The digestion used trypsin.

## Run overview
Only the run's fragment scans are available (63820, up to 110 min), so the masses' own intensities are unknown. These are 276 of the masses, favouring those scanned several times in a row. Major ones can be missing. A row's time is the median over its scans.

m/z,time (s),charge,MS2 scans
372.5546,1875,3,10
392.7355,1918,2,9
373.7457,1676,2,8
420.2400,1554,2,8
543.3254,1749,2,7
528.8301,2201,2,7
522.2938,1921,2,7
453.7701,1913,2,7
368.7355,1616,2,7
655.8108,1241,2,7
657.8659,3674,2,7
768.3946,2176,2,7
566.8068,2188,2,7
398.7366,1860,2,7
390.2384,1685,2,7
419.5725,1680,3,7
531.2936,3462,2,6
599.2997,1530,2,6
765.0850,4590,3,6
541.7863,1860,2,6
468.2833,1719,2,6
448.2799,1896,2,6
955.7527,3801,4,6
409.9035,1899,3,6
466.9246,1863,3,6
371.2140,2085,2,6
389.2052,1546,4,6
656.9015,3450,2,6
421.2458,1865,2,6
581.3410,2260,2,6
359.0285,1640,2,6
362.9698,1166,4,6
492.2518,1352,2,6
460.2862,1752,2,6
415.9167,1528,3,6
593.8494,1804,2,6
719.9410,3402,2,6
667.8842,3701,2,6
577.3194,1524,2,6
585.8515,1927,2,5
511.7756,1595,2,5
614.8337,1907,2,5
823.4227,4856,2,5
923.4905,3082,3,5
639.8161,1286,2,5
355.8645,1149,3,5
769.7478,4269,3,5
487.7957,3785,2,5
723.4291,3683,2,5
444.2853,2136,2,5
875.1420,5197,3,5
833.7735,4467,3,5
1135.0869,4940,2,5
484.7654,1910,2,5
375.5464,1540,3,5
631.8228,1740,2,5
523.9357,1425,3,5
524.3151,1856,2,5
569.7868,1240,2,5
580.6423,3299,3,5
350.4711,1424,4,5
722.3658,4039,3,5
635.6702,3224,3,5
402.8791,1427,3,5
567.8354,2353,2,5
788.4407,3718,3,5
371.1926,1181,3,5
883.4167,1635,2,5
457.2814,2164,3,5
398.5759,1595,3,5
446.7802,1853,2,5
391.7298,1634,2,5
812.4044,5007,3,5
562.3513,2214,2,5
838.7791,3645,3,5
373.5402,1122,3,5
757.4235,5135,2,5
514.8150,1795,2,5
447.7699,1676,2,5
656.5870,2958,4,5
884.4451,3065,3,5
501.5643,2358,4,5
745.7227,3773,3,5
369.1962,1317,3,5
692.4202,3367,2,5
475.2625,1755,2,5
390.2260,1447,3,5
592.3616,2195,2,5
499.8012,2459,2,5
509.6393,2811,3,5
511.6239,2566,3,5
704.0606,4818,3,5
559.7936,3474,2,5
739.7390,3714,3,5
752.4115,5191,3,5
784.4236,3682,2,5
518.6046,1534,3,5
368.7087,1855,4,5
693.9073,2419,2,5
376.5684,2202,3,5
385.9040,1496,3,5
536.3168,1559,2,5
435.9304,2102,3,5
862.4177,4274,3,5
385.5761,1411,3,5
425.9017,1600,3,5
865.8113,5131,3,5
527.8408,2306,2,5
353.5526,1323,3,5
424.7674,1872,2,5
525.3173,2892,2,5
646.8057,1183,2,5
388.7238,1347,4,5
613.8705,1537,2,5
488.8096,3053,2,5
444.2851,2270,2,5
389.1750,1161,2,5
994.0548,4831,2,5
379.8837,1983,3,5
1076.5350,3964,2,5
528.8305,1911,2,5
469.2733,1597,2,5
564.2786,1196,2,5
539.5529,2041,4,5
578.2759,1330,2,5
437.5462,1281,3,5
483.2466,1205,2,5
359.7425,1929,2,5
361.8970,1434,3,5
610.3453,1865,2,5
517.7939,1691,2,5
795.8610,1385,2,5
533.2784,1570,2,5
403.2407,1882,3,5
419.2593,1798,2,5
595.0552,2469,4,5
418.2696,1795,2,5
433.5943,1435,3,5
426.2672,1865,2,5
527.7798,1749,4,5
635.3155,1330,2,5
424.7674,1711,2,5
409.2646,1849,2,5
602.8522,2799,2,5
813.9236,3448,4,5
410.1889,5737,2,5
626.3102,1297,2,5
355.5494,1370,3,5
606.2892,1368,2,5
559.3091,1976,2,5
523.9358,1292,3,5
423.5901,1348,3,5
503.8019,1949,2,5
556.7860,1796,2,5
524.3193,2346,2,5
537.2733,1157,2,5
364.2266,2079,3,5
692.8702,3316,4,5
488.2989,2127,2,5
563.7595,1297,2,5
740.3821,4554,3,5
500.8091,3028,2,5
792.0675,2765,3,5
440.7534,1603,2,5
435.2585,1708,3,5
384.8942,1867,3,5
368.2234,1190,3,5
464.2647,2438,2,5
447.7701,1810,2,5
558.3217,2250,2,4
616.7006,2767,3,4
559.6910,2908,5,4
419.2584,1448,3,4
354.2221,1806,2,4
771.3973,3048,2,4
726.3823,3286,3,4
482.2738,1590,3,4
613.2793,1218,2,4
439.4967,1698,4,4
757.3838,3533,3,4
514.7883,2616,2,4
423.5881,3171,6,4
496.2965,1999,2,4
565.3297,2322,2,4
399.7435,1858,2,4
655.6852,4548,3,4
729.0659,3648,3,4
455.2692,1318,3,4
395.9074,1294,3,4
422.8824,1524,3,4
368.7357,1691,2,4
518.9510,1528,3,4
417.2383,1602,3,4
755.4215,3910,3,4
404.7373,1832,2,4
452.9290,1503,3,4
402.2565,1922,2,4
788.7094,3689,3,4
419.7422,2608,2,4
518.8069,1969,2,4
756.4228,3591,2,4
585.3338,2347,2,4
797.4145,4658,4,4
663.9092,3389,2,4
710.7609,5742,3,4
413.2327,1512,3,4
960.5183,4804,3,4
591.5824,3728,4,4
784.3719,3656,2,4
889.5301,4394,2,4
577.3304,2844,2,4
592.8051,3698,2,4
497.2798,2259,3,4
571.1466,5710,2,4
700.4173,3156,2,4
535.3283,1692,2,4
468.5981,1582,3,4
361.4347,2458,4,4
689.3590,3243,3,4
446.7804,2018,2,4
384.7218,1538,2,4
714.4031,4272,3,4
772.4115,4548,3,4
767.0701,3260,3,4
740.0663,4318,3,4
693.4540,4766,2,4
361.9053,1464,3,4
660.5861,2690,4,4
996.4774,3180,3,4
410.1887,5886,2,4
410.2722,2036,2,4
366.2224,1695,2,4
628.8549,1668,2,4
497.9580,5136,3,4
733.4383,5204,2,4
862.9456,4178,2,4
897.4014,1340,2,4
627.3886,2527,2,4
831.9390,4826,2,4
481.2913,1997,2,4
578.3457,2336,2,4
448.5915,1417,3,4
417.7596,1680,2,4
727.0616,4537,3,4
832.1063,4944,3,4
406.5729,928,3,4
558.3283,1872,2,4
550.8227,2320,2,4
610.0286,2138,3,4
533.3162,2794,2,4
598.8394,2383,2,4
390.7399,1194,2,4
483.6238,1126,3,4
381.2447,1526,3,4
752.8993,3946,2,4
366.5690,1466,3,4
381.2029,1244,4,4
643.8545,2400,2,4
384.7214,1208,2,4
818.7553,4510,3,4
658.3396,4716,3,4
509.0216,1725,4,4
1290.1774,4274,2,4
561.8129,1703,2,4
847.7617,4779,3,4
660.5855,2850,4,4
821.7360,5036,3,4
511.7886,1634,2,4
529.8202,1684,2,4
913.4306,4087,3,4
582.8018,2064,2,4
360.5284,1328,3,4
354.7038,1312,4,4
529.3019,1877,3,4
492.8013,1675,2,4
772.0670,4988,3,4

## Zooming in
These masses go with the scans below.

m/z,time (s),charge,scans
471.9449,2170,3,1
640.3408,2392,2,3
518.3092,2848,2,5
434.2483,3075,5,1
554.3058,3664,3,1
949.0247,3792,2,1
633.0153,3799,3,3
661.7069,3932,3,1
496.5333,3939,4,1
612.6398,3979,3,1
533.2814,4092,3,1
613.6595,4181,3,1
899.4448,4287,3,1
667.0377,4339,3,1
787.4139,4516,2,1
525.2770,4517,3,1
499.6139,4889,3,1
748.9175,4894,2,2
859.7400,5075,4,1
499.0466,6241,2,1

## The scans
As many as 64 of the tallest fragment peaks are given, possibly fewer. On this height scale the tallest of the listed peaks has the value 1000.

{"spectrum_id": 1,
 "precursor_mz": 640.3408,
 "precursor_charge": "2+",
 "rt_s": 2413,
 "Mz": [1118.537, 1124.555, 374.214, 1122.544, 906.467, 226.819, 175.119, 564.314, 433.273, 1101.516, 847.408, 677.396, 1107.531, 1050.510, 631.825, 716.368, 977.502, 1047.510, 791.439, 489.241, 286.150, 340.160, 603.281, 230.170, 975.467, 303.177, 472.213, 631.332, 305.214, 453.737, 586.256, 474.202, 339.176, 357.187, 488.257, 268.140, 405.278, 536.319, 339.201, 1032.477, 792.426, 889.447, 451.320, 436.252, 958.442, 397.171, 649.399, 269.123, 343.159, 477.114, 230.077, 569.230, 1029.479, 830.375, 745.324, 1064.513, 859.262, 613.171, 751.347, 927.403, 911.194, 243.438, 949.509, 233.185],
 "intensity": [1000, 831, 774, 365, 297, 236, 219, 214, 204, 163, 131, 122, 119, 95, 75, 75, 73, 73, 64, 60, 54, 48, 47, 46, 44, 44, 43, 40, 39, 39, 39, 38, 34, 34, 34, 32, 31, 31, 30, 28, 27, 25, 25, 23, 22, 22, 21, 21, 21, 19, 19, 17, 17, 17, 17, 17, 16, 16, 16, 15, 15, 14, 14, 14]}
Fragment annotation:
y1 +R: 175.12
y2 +Q: 303.18
y3 +A: 374.21
y4 +N(+0.98): 489.24
y5 +N: 603.28
y6 +L: 716.37
y7 +M: 847.41
b1 +(+304.21)-Q: 433.27
b2 +M: 564.31
b3 +L: 677.40
b4 +N: 791.44
b5 +N(+0.98): 906.47
b6 +A: 977.50
y2-NH3: 286.15
y3-NH3: 357.19
y4-NH3: 472.21
y5-NH3: 586.26
y7-NH3: 830.38
b5-NH3: 889.45
a1: 405.28
a2: 536.32
a3: 649.40
a6: 949.51
prec-H2O++: 631.33
prec-NH3++: 631.83
int NN(+0.98): 230.08
int LNN(+0.98): 343.16
int MLNN(+0.98): 474.20
tag ion: 305.21
Interpretation: (+304.21)-QMLNN(+0.98)AQR (prob. 99%)

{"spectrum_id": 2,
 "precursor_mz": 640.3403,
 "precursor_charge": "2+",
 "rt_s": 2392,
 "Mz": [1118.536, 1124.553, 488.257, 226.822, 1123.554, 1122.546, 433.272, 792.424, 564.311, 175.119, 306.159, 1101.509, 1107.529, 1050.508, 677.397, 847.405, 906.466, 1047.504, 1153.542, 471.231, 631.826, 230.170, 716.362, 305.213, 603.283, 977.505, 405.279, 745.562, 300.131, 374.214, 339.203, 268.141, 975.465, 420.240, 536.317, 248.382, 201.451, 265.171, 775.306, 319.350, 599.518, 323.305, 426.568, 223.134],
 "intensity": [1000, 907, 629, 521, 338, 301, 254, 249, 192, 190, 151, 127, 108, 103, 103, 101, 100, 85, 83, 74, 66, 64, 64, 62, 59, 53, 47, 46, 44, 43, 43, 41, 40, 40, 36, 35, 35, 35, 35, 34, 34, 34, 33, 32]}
The same precursor as scan 1 and at about the same time. A modification may sit on another residue here, which would move the fragments between the two sites. The peaks in common include that scan's b3, b5, b6, y1, y3, y5, y6 and y7.
Fragment annotation:
y1 +R: 175.12
y3 +AQ: 374.21
y4 +N: 488.26
y5 +N(+0.98): 603.28
y6 +L: 716.36
y7 +M: 847.41
b1 +(+304.21)-Q: 433.27
b2 +M: 564.31
b3 +L: 677.40
b4 +N(+0.98): 792.42
b5 +N: 906.47
b6 +A: 977.51
y4-NH3: 471.23
a1: 405.28
a2: 536.32
prec-NH3++: 631.83
tag ion: 305.21
Interpretation: (+304.21)-QMLN(+0.98)NAQR (prob. 99%)

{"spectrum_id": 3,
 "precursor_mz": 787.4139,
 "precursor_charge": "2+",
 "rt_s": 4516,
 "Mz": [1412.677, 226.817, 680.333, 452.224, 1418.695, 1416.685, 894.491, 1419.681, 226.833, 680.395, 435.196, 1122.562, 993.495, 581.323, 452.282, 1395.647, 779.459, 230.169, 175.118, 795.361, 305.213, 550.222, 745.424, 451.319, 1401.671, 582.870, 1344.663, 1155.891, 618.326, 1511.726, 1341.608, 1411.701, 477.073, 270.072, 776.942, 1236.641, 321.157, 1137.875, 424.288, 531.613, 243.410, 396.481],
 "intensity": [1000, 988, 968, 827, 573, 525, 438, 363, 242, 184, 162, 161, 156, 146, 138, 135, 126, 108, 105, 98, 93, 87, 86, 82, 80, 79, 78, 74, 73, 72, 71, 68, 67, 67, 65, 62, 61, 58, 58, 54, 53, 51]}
Fragment annotation:
y1 +R: 175.12
y3 +NY: 452.22
y5 +ID: 680.33
y6 +D: 795.36
y8 +VV: 993.50
b1 +(+304.21)-F: 452.28
b2 +E: 581.32
b3 +V: 680.40
b4 +V: 779.46
b5 +D: 894.49
b8 +IDN: 1236.64
y2-NH3: 321.16
y3-NH3: 435.20
y4-NH3: 550.22
a1: 424.29
tag ion: 305.21
Interpretation: (+304.21)-FEVVDIDNYR (prob. 99%)

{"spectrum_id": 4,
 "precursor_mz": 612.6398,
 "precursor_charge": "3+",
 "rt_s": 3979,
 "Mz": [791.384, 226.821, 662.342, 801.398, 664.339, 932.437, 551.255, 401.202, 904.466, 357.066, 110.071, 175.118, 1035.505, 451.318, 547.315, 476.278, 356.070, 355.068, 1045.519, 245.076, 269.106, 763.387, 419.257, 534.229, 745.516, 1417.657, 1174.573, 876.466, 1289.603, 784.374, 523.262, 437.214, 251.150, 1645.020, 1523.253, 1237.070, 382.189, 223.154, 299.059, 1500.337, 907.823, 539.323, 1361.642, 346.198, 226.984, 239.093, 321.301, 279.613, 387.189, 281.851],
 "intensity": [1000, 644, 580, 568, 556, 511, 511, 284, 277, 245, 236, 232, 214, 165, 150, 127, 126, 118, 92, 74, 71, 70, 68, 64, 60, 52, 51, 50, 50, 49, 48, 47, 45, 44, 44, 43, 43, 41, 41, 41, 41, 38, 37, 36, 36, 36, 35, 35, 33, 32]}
Fragment annotation:
y1 +R: 175.12
y3 +FD: 437.21
y4 +N: 551.26
y5 +I: 664.34
y6 +H: 801.40
y6++: 401.20
y7 +M: 932.44
y8 +I: 1045.52
y8++: 523.26
y9 +E: 1174.57
y12 +GAD: 1417.66
b1 +(+304.21)-N: 419.26
b2 +G: 476.28
b3 +A: 547.32
b4 +D: 662.34
b5 +E: 791.38
b6 +I: 904.47
b7 +M: 1035.51
y4-NH3: 534.23
y6-NH3: 784.37
a5: 763.39
int HI-CO: 223.15
int DE: 245.08
int HI: 251.15
int MH: 269.11
int IMH: 382.19
Imm-H: 110.07
Interpretation: (+304.21)-NGADEIMHINFDR (prob. 99%)

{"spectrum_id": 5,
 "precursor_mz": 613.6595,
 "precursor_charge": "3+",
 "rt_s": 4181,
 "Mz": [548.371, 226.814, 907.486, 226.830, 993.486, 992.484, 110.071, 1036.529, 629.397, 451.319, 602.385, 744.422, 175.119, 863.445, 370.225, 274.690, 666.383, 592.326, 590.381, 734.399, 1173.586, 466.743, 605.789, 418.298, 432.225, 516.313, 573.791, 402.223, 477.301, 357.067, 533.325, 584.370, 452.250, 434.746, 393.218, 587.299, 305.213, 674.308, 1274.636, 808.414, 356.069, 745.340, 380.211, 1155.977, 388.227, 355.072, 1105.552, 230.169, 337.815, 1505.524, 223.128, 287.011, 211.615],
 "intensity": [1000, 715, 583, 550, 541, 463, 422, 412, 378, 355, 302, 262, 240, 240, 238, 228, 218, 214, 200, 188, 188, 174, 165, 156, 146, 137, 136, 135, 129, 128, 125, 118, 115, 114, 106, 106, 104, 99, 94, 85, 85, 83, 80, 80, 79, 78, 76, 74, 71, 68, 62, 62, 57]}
Fragment annotation:
y1 +R: 175.12
y4 +LID: 516.31
y5 +L: 629.40
y6 +D: 744.42
y7 +Y: 907.49
y8 +E: 1036.53
y9 +H: 1173.59
y9++: 587.30
y10 +T: 1274.64
b1 +(+304.21)-M(+15.99): 452.25
b3 +LT: 666.38
b4++ +H: 402.22
b5++ +E: 466.74
b7++ +YD: 605.79
b3-CH4SO: 602.39
b4-H2O++: 393.22
prec-CH4SO+++: 592.33
Imm-H: 110.07
tag ion: 305.21
Interpretation: (+304.21)-M(+15.99)LTHEYDLLIDR (prob. 99%)

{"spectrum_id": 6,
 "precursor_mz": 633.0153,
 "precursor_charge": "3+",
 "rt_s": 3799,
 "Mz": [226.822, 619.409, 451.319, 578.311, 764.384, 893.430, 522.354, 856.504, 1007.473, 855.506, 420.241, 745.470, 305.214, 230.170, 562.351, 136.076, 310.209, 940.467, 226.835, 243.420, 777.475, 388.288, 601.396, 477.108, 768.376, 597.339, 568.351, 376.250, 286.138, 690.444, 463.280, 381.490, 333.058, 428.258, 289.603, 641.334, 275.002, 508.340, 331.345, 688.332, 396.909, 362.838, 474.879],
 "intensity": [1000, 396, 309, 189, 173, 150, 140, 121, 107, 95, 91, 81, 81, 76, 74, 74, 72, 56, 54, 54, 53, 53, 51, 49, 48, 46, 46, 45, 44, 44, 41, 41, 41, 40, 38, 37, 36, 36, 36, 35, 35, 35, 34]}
Fragment annotation:
y1 +K(+304.21): 451.32
y2 +A: 522.35
y3 +P: 619.41
y3++: 310.21
y4 +A: 690.44
y5 +S: 777.48
b3 +(+304.21)-GSE: 578.31
b4 +W: 764.38
b5 +E: 893.43
b6 +N: 1007.47
y3-H2O: 601.40
tag ion: 305.21
Interpretation: (+304.21)-GSEWENLSAPAK(+304.21) (prob. 99%)

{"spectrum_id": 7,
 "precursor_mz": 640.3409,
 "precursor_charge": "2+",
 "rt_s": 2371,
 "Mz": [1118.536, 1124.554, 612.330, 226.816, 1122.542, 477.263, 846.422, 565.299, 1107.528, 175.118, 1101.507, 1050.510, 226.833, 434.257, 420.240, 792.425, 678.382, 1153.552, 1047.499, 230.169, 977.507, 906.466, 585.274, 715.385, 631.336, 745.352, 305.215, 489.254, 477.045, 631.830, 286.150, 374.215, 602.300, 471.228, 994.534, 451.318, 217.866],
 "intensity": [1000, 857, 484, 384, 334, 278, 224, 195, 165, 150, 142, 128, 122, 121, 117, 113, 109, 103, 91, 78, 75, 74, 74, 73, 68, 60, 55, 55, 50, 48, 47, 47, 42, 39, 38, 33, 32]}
Same precursor as scan 1. A modification may sit on another residue here, which would move the fragments between the two sites. Shared peaks include that scan's b5, b6, y1 and y3.
Fragment annotation:
y1 +R: 175.12
y3 +AQ: 374.22
y5 +NN: 602.30
y6 +L: 715.39
y7 +M: 846.42
b1 +(+304.21)-Q(+0.98): 434.26
b2 +M: 565.30
b3 +L: 678.38
b4 +N: 792.43
b5 +N: 906.47
b6 +A: 977.51
y2-NH3: 286.15
y4-NH3: 471.23
y5-NH3: 585.27
prec-H2O++: 631.34
prec-NH3++: 631.83
tag ion: 305.22
Interpretation: (+304.21)-Q(+0.98)MLNNAQR (prob. 99%)

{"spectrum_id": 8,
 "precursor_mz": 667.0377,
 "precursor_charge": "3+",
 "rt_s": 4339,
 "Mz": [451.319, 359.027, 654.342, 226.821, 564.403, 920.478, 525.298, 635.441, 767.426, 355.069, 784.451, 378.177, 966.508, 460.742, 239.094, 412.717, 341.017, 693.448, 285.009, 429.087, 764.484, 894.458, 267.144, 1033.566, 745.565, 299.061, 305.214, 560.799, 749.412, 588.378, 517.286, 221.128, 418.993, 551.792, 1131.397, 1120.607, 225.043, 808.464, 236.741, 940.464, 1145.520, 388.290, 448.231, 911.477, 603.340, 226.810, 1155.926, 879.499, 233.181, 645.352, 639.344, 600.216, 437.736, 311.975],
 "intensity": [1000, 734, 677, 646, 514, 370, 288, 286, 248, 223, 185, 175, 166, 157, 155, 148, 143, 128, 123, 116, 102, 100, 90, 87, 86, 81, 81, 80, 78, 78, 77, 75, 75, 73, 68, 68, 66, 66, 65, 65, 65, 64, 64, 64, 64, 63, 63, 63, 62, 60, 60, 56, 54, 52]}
Fragment annotation:
y1 +K(+304.21): 451.32
y2 +L: 564.40
y3 +A: 635.44
y4 +E: 764.48
y5 +D: 879.50
b2 +(+304.21)-GY: 525.30
b3 +E: 654.34
b4 +I: 767.43
b5 +H(+15.99): 920.48
b5++: 460.74
b6 +I: 1033.57
b6++: 517.29
b7 +S: 1120.61
b7++: 560.80
b4-H2O: 749.41
b7-H2O++: 551.79
int IH(+15.99): 267.14
tag ion: 305.21
Interpretation: (+304.21)-GYEIH(+15.99)ISDEALK(+304.21) (prob. 90%)

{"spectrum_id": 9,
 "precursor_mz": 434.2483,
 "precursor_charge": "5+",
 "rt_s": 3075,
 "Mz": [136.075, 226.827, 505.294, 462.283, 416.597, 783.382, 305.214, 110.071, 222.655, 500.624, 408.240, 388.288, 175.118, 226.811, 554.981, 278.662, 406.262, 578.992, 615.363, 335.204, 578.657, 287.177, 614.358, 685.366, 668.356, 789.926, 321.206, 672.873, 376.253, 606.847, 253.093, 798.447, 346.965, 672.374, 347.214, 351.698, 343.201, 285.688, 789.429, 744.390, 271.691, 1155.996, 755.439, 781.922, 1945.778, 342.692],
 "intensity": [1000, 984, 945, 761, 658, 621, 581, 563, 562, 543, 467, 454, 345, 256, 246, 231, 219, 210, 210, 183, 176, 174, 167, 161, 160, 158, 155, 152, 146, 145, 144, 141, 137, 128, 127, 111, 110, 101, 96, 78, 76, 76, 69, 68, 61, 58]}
Fragment annotation:
y1 +R: 175.12
y3++ +LR: 222.66
y4++ +E: 287.18
y5++ +E: 351.70
y6++ +L: 408.24
y7+++ +K(+304.21): 416.60
y8+++ +H: 462.28
y9+++ +D: 500.62
y10+++ +Y: 554.98
y11+++ +A: 578.66
b2 +(+304.21)-EA: 505.29
b3 +Y: 668.36
b4 +D: 783.38
y4-NH3++: 278.66
y5-NH3: 685.37
y5-H2O++: 342.69
y6-NH3: 798.45
b8-NH3++: 789.43
a1: 406.26
int DH: 253.09
Imm-H: 110.07
Imm-Y: 136.08
tag ion: 305.21
y11+++ isotope: 578.99
b8-NH3++ isotope: 789.93
Interpretation: (+304.21)-EAYDHK(+304.21)LEELRR (prob. 99%)

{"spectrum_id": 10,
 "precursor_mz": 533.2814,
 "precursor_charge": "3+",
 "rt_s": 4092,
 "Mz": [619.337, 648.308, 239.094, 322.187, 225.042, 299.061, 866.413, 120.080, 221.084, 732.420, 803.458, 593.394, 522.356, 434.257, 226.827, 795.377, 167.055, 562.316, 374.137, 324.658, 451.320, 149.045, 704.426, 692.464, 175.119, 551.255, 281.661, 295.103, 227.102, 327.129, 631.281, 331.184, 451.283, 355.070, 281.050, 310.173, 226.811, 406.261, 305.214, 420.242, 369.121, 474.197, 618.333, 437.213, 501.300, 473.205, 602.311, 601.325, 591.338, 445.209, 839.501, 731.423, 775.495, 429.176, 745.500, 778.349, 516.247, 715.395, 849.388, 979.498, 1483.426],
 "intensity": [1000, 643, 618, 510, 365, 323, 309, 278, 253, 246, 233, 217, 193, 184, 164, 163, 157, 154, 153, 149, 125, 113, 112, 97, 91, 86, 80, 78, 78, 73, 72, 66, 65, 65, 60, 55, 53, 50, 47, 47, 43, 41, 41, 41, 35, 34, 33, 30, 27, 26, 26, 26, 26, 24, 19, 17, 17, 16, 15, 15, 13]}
Fragment annotation:
y1 +R: 175.12
y2 +F: 322.19
y3 +D: 437.21
y4 +N: 551.26
y5 +P: 648.31
y5++: 324.66
y6 +F: 795.38
y7 +A: 866.41
y8 +I: 979.50
b1 +(+304.21)-E: 434.26
b2 +Q: 562.32
b3 +G: 619.34
b4 +I: 732.42
b5 +A: 803.46
y5-NH3: 631.28
y6-NH3: 778.35
y7-NH3: 849.39
b3-H2O: 601.33
b3-NH3: 602.31
b4-NH3: 715.40
a1: 406.26
a3: 591.34
a4: 704.43
int PND: 327.13
int FPND: 474.20
Imm-F: 120.08
tag ion: 305.21
Interpretation: (+304.21)-EQGIAFPNDFR (prob. 99%)

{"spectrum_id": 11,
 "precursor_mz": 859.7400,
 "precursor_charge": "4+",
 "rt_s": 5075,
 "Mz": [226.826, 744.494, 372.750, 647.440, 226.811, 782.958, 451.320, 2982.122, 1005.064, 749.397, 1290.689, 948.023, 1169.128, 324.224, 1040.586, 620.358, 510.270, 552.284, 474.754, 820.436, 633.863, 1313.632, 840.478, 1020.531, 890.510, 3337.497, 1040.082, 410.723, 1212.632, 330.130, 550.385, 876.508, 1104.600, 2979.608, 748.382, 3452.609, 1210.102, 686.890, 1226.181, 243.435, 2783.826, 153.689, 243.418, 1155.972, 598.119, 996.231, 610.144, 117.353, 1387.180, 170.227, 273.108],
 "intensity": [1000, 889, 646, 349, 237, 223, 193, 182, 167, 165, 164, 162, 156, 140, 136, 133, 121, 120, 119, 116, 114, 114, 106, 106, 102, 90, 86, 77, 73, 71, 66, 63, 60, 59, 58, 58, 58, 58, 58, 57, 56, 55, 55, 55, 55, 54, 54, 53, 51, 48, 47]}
Fragment annotation:
y1 +K(+304.21): 451.32
y2 +V: 550.39
y3 +P: 647.44
y3++: 324.22
y4 +P: 744.49
y4++: 372.75
b3 +(+304.21)-SLD: 620.36
b4 +E: 749.40
b5 +A: 820.44
b9++: 782.96
b11++ +NT: 890.51
b12++ +D: 948.02
b14++ +IA: 1040.08
b15++ +E: 1104.60
b16++ +E: 1169.13
int AEE: 330.13
b14++ isotope: 1040.59
Interpretation: (+304.21)-SLDEAQAIK(+304.21)NTDIAEELELPPVK(+304.21) (prob. 99%)

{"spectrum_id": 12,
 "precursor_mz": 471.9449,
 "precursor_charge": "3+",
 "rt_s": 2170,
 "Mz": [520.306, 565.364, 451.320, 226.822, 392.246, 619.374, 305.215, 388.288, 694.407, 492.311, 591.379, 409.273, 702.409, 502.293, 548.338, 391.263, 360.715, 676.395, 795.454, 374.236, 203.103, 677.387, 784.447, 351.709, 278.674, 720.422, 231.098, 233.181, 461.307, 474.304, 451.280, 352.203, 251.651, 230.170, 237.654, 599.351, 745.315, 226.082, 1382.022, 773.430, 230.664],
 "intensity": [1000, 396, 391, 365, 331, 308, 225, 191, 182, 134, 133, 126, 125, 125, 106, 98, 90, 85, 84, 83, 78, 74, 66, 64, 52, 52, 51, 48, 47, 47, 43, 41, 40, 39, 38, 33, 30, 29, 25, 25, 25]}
Fragment annotation:
y1 +K(+304.21): 451.32
y2 +N: 565.36
y3 +E: 694.41
y4 +T: 795.45
b1 +(+304.21)-S: 392.25
b2 +Q: 520.31
b3 +V: 619.37
b4 +T: 720.42
y2-NH3: 548.34
y3-H2O: 676.40
b2-H2O: 502.29
b4-H2O: 702.41
a2: 492.31
a3: 591.38
int TE-CO: 203.10
int TE: 231.10
tag ion: 305.22
Interpretation: (+304.21)-SQVTENK(+304.21) (prob. 99%)

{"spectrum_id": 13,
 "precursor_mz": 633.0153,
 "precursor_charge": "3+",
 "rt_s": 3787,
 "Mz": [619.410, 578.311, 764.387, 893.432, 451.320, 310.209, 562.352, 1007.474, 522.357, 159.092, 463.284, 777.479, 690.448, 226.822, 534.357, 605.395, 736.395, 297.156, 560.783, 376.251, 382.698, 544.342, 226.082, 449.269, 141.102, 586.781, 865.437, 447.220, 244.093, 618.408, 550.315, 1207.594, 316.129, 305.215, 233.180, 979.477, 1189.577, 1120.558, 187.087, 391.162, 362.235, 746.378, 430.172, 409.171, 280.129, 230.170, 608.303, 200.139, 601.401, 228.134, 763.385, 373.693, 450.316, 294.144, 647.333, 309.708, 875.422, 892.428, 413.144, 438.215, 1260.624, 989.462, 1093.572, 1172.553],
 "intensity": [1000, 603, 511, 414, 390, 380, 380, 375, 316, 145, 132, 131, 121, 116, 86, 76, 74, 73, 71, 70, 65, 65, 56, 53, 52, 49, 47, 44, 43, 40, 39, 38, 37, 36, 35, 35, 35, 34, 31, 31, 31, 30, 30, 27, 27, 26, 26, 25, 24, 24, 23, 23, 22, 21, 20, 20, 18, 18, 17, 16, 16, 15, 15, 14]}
Same precursor as scan 6 and at about the same time. Recurring here: scan 6's b5, b6, y1, y2, y3, y3++, y4 and y5.
Fragment annotation:
y1 +K(+304.21): 451.32
y2 +A: 522.36
y3 +P: 619.41
y3++: 310.21
y4 +A: 690.45
y5 +S: 777.48
b1 +(+304.21)-G: 362.24
b2 +S: 449.27
b3 +E: 578.31
b4 +W: 764.39
b5 +E: 893.43
b6 +N: 1007.47
b7 +L: 1120.56
b8 +S: 1207.59
y3-H2O: 601.40
b4-H2O: 746.38
b5-H2O: 875.42
b6-H2O: 989.46
b8-H2O: 1189.58
b9-H2O: 1260.62
a3: 550.32
a4: 736.40
a5: 865.44
a6: 979.48
int NL-CO: 200.14
int EN-H2O: 226.08
int NL: 228.13
int EN: 244.09
int EW: 316.13
int WEN: 430.17
Imm-W: 159.09
tag ion: 305.22
Interpretation: (+304.21)-GSEWENLSAPAK(+304.21) (prob. 99%)

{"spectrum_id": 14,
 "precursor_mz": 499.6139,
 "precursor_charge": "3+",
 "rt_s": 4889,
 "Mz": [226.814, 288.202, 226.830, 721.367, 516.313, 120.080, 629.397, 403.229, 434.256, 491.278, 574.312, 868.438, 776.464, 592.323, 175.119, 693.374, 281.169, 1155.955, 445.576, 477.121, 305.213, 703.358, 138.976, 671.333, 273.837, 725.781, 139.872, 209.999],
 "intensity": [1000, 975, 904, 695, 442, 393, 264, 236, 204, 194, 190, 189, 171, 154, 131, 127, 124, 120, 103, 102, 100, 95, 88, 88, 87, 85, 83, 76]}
Fragment annotation:
y1 +R: 175.12
y2 +I: 288.20
y3 +D: 403.23
y4 +L: 516.31
y5 +L: 629.40
y6 +F: 776.46
b1 +(+304.21)-E: 434.26
b2 +G: 491.28
b3 +T: 592.32
b4 +E: 721.37
b5 +F: 868.44
b3-H2O: 574.31
b4-H2O: 703.36
a4: 693.37
Imm-F: 120.08
tag ion: 305.21
Interpretation: (+304.21)-EGTEFLLDIR (prob. 99%)

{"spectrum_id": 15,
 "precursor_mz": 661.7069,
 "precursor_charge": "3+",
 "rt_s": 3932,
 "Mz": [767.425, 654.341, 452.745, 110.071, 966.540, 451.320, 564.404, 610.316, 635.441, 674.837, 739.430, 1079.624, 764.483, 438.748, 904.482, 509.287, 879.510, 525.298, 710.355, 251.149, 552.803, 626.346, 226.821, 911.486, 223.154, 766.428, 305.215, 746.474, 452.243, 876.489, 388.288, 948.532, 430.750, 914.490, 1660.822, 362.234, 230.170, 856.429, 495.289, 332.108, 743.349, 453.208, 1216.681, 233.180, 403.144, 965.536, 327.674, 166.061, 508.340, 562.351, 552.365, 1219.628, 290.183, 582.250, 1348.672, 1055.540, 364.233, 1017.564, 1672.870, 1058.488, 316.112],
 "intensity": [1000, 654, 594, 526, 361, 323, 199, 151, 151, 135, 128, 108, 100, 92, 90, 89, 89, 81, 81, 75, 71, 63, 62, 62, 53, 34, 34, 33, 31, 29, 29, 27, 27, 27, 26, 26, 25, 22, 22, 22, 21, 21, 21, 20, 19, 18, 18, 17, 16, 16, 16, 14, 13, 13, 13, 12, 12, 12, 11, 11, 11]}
Relative to scan 8, this peptide measures about 15.99 Da lighter. Recurring here: that scan's b2, b3, b4, y1, y2, y3, y4 and y5. Shifted by that mass, divided by the ion's charge: scan 8's b5 to 904.48, b5++ to 452.75, b6 to 1017.56, b6++ to 509.29, b7++ to 552.80.
Fragment annotation:
y1 +K(+304.21): 451.32
y2 +L: 564.40
y3 +A: 635.44
y4 +E: 764.48
y5 +D: 879.51
y6 +S: 966.54
y7 +I: 1079.62
y8 +H: 1216.68
b1 +(+304.21)-G: 362.23
b2 +Y: 525.30
b3 +E: 654.34
b4 +I: 767.43
b5 +H: 904.48
b5++: 452.75
b6 +I: 1017.56
b6++: 509.29
b7++ +S: 552.80
b8 +D: 1219.63
b8++: 610.32
b9 +E: 1348.67
b9++: 674.84
b10++ +A: 710.36
y4-H2O: 746.47
y6-H2O: 948.53
a3: 626.35
a4: 739.43
a5: 876.49
int IH-CO: 223.15
int IH: 251.15
int DEA: 316.11
int SDE: 332.11
int IHI: 364.23
int SDEA: 403.14
int HISD: 453.21
Imm-H: 110.07
tag ion: 305.22
Interpretation: (+304.21)-GYEIHISDEALK(+304.21) (prob. 99%)

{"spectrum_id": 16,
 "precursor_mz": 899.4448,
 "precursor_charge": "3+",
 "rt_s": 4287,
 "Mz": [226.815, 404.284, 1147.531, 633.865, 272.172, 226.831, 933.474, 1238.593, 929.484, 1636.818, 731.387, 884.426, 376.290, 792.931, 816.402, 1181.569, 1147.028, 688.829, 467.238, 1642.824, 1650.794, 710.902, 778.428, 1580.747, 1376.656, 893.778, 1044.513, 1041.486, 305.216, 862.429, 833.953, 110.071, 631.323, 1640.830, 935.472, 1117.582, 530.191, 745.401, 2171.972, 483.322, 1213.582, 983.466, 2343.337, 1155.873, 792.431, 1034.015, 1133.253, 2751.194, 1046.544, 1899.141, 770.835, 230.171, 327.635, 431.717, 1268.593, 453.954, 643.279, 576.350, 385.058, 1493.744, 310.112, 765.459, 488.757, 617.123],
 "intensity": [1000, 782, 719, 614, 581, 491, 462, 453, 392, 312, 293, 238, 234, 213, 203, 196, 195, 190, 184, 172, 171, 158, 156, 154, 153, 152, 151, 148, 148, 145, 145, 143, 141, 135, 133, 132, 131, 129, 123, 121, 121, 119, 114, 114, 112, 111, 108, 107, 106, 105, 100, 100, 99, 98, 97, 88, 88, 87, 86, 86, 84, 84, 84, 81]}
Fragment annotation:
y2 +PR: 272.17
y5 +VME: 631.32
y7 +GQ: 816.40
y8 +I: 929.48
y9 +D: 1044.51
y10 +H: 1181.57
y11 +G: 1238.59
y15: 1650.79
y18++ +MAI: 983.47
y21++ +PDD: 1147.03
b1 +(+304.21)-V: 404.28
b4 +PDD: 731.39
b5 +M: 862.43
b6 +A: 933.47
b7 +I: 1046.54
b8 +A: 1117.58
b14++: 884.43
b2-H2O: 483.32
a1: 376.29
prec-NH3+++: 893.78
int GHD: 310.11
int PDDMA: 530.19
int PDDMAI: 643.28
Imm-H: 110.07
tag ion: 305.22
Interpretation: (+304.21)-VPDDMAIAGFHGHDIGQVMEPR (prob. 99%)

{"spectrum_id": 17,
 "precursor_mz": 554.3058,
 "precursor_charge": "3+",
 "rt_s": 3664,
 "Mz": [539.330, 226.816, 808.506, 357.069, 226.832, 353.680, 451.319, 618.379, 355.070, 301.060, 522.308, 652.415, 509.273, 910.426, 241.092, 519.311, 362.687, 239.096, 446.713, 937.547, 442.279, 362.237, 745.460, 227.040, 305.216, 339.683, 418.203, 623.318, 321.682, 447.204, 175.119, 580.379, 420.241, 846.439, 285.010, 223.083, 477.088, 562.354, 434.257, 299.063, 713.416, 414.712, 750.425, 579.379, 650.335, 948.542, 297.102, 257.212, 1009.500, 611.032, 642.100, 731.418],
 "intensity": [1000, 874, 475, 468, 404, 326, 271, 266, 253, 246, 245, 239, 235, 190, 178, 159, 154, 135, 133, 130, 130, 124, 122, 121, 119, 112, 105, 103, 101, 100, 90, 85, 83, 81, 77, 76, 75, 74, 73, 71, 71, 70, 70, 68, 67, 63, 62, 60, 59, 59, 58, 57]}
Fragment annotation:
y1 +R: 175.12
y4 +GPL: 442.28
y5 +P: 539.33
y6 +L: 652.42
y8 +GV: 808.51
y9 +E: 937.55
y12++ +M(+15.99)NT: 650.34
b1 +(+304.21)-G: 362.24
b2 +M(+15.99): 509.27
b3 +N: 623.32
b6 +TEG: 910.43
b7 +V: 1009.50
y5-NH3: 522.31
tag ion: 305.22
Interpretation: (+304.21)-GM(+15.99)NTEGVLPGPLR (prob. 99%)

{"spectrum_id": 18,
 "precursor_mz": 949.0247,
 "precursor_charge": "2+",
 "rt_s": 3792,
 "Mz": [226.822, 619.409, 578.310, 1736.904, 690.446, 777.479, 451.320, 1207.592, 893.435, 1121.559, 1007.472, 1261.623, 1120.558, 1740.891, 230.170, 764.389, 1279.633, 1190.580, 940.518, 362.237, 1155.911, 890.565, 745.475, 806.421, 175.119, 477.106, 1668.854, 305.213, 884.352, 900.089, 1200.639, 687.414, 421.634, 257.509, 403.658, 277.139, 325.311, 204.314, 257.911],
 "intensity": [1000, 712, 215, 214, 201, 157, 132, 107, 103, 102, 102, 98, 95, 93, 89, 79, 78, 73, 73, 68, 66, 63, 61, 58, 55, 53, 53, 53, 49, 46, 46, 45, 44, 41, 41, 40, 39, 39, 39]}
The same neutral mass as scan 6, at another charge and at about the same time. Shared peaks include that scan's b3, b4, b5, b6, y1, y3, y4 and y5.
Fragment annotation:
y1 +K(+304.21): 451.32
y3 +PA: 619.41
y4 +A: 690.45
y5 +S: 777.48
y6 +L: 890.57
b1 +(+304.21)-G: 362.24
b3 +SE: 578.31
b4 +W: 764.39
b5 +E: 893.44
b6 +N: 1007.47
b7 +L: 1120.56
b8 +S: 1207.59
tag ion: 305.21
b7 isotope: 1121.56
Interpretation: (+304.21)-GSEWENLSAPAK(+304.21) (prob. 90%)

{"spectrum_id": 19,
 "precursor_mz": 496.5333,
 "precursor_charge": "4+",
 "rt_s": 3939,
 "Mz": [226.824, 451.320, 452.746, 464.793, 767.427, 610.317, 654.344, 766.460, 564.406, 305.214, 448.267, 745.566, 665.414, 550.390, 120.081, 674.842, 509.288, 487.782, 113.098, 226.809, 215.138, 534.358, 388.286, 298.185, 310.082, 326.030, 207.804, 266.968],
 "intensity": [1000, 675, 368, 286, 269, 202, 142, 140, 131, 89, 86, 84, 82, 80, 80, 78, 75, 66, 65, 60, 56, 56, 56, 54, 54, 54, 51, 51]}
The same neutral mass as scan 15, in a different charge state and at about the same time. Shared peaks include that scan's b3, b4, b5++, b6++, b8++, b9++, y1 and y2.
Fragment annotation:
y1 +K(+304.21): 451.32
y2 +L: 564.41
b3 +(+304.21)-GYE: 654.34
b4 +I: 767.43
b5++ +H: 452.75
b6++ +I: 509.29
b8++ +SD: 610.32
b9++ +E: 674.84
tag ion: 305.21
Interpretation: (+304.21)-GYEIHISDEALK(+304.21) (prob. 99%)

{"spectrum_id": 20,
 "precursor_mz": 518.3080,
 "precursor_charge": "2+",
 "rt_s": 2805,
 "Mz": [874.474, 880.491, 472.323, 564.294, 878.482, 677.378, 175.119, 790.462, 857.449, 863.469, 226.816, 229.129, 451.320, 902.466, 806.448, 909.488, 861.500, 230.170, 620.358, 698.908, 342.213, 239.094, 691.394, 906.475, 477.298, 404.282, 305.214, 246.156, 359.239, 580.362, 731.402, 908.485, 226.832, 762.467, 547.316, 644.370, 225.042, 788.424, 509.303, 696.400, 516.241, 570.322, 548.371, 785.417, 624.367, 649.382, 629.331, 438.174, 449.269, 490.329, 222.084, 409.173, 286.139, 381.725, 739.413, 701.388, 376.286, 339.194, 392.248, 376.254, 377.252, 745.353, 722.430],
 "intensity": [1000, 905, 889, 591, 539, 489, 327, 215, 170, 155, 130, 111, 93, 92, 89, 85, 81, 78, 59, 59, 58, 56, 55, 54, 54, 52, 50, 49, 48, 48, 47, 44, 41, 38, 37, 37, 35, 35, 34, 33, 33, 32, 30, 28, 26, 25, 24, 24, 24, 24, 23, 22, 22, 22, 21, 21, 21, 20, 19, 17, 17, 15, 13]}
Fragment annotation:
y1 +R: 175.12
y2 +A: 246.16
y3 +L: 359.24
y4 +L: 472.32
y6 +GD: 644.37
b1 +(+304.21)-S: 392.25
b2 +G: 449.27
b3 +D: 564.29
b4 +L: 677.38
b5 +L: 790.46
b6 +A: 861.50
y2-NH3: 229.13
y3-NH3: 342.21
y5-NH3: 570.32
a4: 649.38
a5: 762.47
prec-H2O++: 509.30
int GDL: 286.14
tag ion: 305.21
Interpretation: (+304.21)-SGDLLAR (prob. 99%)

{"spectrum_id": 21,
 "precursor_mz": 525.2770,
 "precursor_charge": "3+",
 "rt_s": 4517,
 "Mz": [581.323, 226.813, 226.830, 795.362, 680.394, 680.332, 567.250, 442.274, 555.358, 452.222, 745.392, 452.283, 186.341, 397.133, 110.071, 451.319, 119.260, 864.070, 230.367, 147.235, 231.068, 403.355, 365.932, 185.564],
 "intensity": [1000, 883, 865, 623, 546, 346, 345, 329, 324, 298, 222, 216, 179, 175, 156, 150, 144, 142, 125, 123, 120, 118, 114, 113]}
The same neutral mass as scan 3, at another charge and at about the same time. The peaks in common include that scan's b1, b2, b3, y3, y5 and y6.
Fragment annotation:
y3 +NYR: 452.22
y4 +D: 567.25
y5 +I: 680.33
y6 +D: 795.36
b1 +(+304.21)-F: 452.28
b2 +E: 581.32
b3 +V: 680.39
Interpretation: (+304.21)-FEVVDIDNYR (prob. 99%)

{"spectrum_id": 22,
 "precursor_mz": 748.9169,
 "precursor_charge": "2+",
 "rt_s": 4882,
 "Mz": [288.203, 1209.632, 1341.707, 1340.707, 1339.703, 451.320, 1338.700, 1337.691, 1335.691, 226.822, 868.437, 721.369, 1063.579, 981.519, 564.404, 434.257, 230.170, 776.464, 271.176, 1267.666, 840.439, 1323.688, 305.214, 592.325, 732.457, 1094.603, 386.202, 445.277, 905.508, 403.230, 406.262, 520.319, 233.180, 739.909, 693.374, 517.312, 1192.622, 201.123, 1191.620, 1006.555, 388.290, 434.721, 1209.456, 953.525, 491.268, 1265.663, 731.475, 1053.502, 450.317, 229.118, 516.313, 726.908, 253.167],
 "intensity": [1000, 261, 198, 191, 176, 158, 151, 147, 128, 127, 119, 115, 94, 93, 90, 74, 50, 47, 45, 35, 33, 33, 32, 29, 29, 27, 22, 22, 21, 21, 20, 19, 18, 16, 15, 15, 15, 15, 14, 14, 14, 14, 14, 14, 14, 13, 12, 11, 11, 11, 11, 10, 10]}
Same neutral mass as scan 14, in a different charge state and at about the same time. Shared peaks include that scan's b1, b3, b4, b5, y2, y3, y4 and y6.
Fragment annotation:
y2 +IR: 288.20
y3 +D: 403.23
y4 +L: 516.31
y6 +FL: 776.46
y7 +E: 905.51
y8 +T: 1006.56
y9 +G: 1063.58
b1 +(+304.21)-E: 434.26
b3 +GT: 592.33
b4 +E: 721.37
b5 +F: 868.44
b6 +L: 981.52
b7 +L: 1094.60
b8 +D: 1209.63
y2-NH3: 271.18
y3-NH3: 386.20
b8-H2O: 1191.62
a1: 406.26
a4: 693.37
a5: 840.44
a6: 953.53
prec-H2O++: 739.91
int LD-CO: 201.12
int LD: 229.12
tag ion: 305.21
b8-H2O isotope: 1192.62
Interpretation: (+304.21)-EGTEFLLDIR (prob. 99%)

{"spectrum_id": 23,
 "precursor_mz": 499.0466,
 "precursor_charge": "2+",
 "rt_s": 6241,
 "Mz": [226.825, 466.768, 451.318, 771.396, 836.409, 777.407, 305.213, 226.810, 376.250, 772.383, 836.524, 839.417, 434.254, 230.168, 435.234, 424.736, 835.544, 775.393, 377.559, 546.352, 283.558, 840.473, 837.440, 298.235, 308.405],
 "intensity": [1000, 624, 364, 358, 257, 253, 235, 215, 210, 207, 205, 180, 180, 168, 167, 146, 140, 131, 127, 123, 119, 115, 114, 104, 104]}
Fragment annotation: -
Interpretation: unknown

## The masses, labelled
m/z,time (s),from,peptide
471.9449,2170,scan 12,(+304.21)-SQVTENK(+304.21)
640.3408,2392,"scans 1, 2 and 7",(+304.21)-Q(+0.98)MLNNAQR
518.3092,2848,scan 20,(+304.21)-SGDLLAR
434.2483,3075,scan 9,(+304.21)-EAYDHK(+304.21)LEELRR
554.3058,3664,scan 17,(+304.21)-GM(+15.99)NTEGVLPGPLR
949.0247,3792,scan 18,(+304.21)-GSEWENLSAPAK(+304.21)
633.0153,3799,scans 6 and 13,(+304.21)-GSEWENLSAPAK(+304.21)
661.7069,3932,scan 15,(+304.21)-GYEIHISDEALK(+304.21)
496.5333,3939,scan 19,(+304.21)-GYEIHISDEALK(+304.21)
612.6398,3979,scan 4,(+304.21)-NGADEIMHINFDR
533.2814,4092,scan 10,(+304.21)-EQGIAFPNDFR
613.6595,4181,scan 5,(+304.21)-M(+15.99)LTHEYDLLIDR
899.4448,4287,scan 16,(+304.21)-VPDDMAIAGFHGHDIGQVMEPR
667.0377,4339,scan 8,(+304.21)-GYEIH(+15.99)ISDEALK(+304.21)
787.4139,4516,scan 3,(+304.21)-FEVVDIDNYR
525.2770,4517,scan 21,(+304.21)-FEVVDIDNYR
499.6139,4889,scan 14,(+304.21)-EGTEFLLDIR
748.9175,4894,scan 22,(+304.21)-EGTEFLLDIR
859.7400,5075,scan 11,(+304.21)-SLDEAQAIK(+304.21)NTDIAEELELPPVK(+304.21)
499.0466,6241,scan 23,not assigned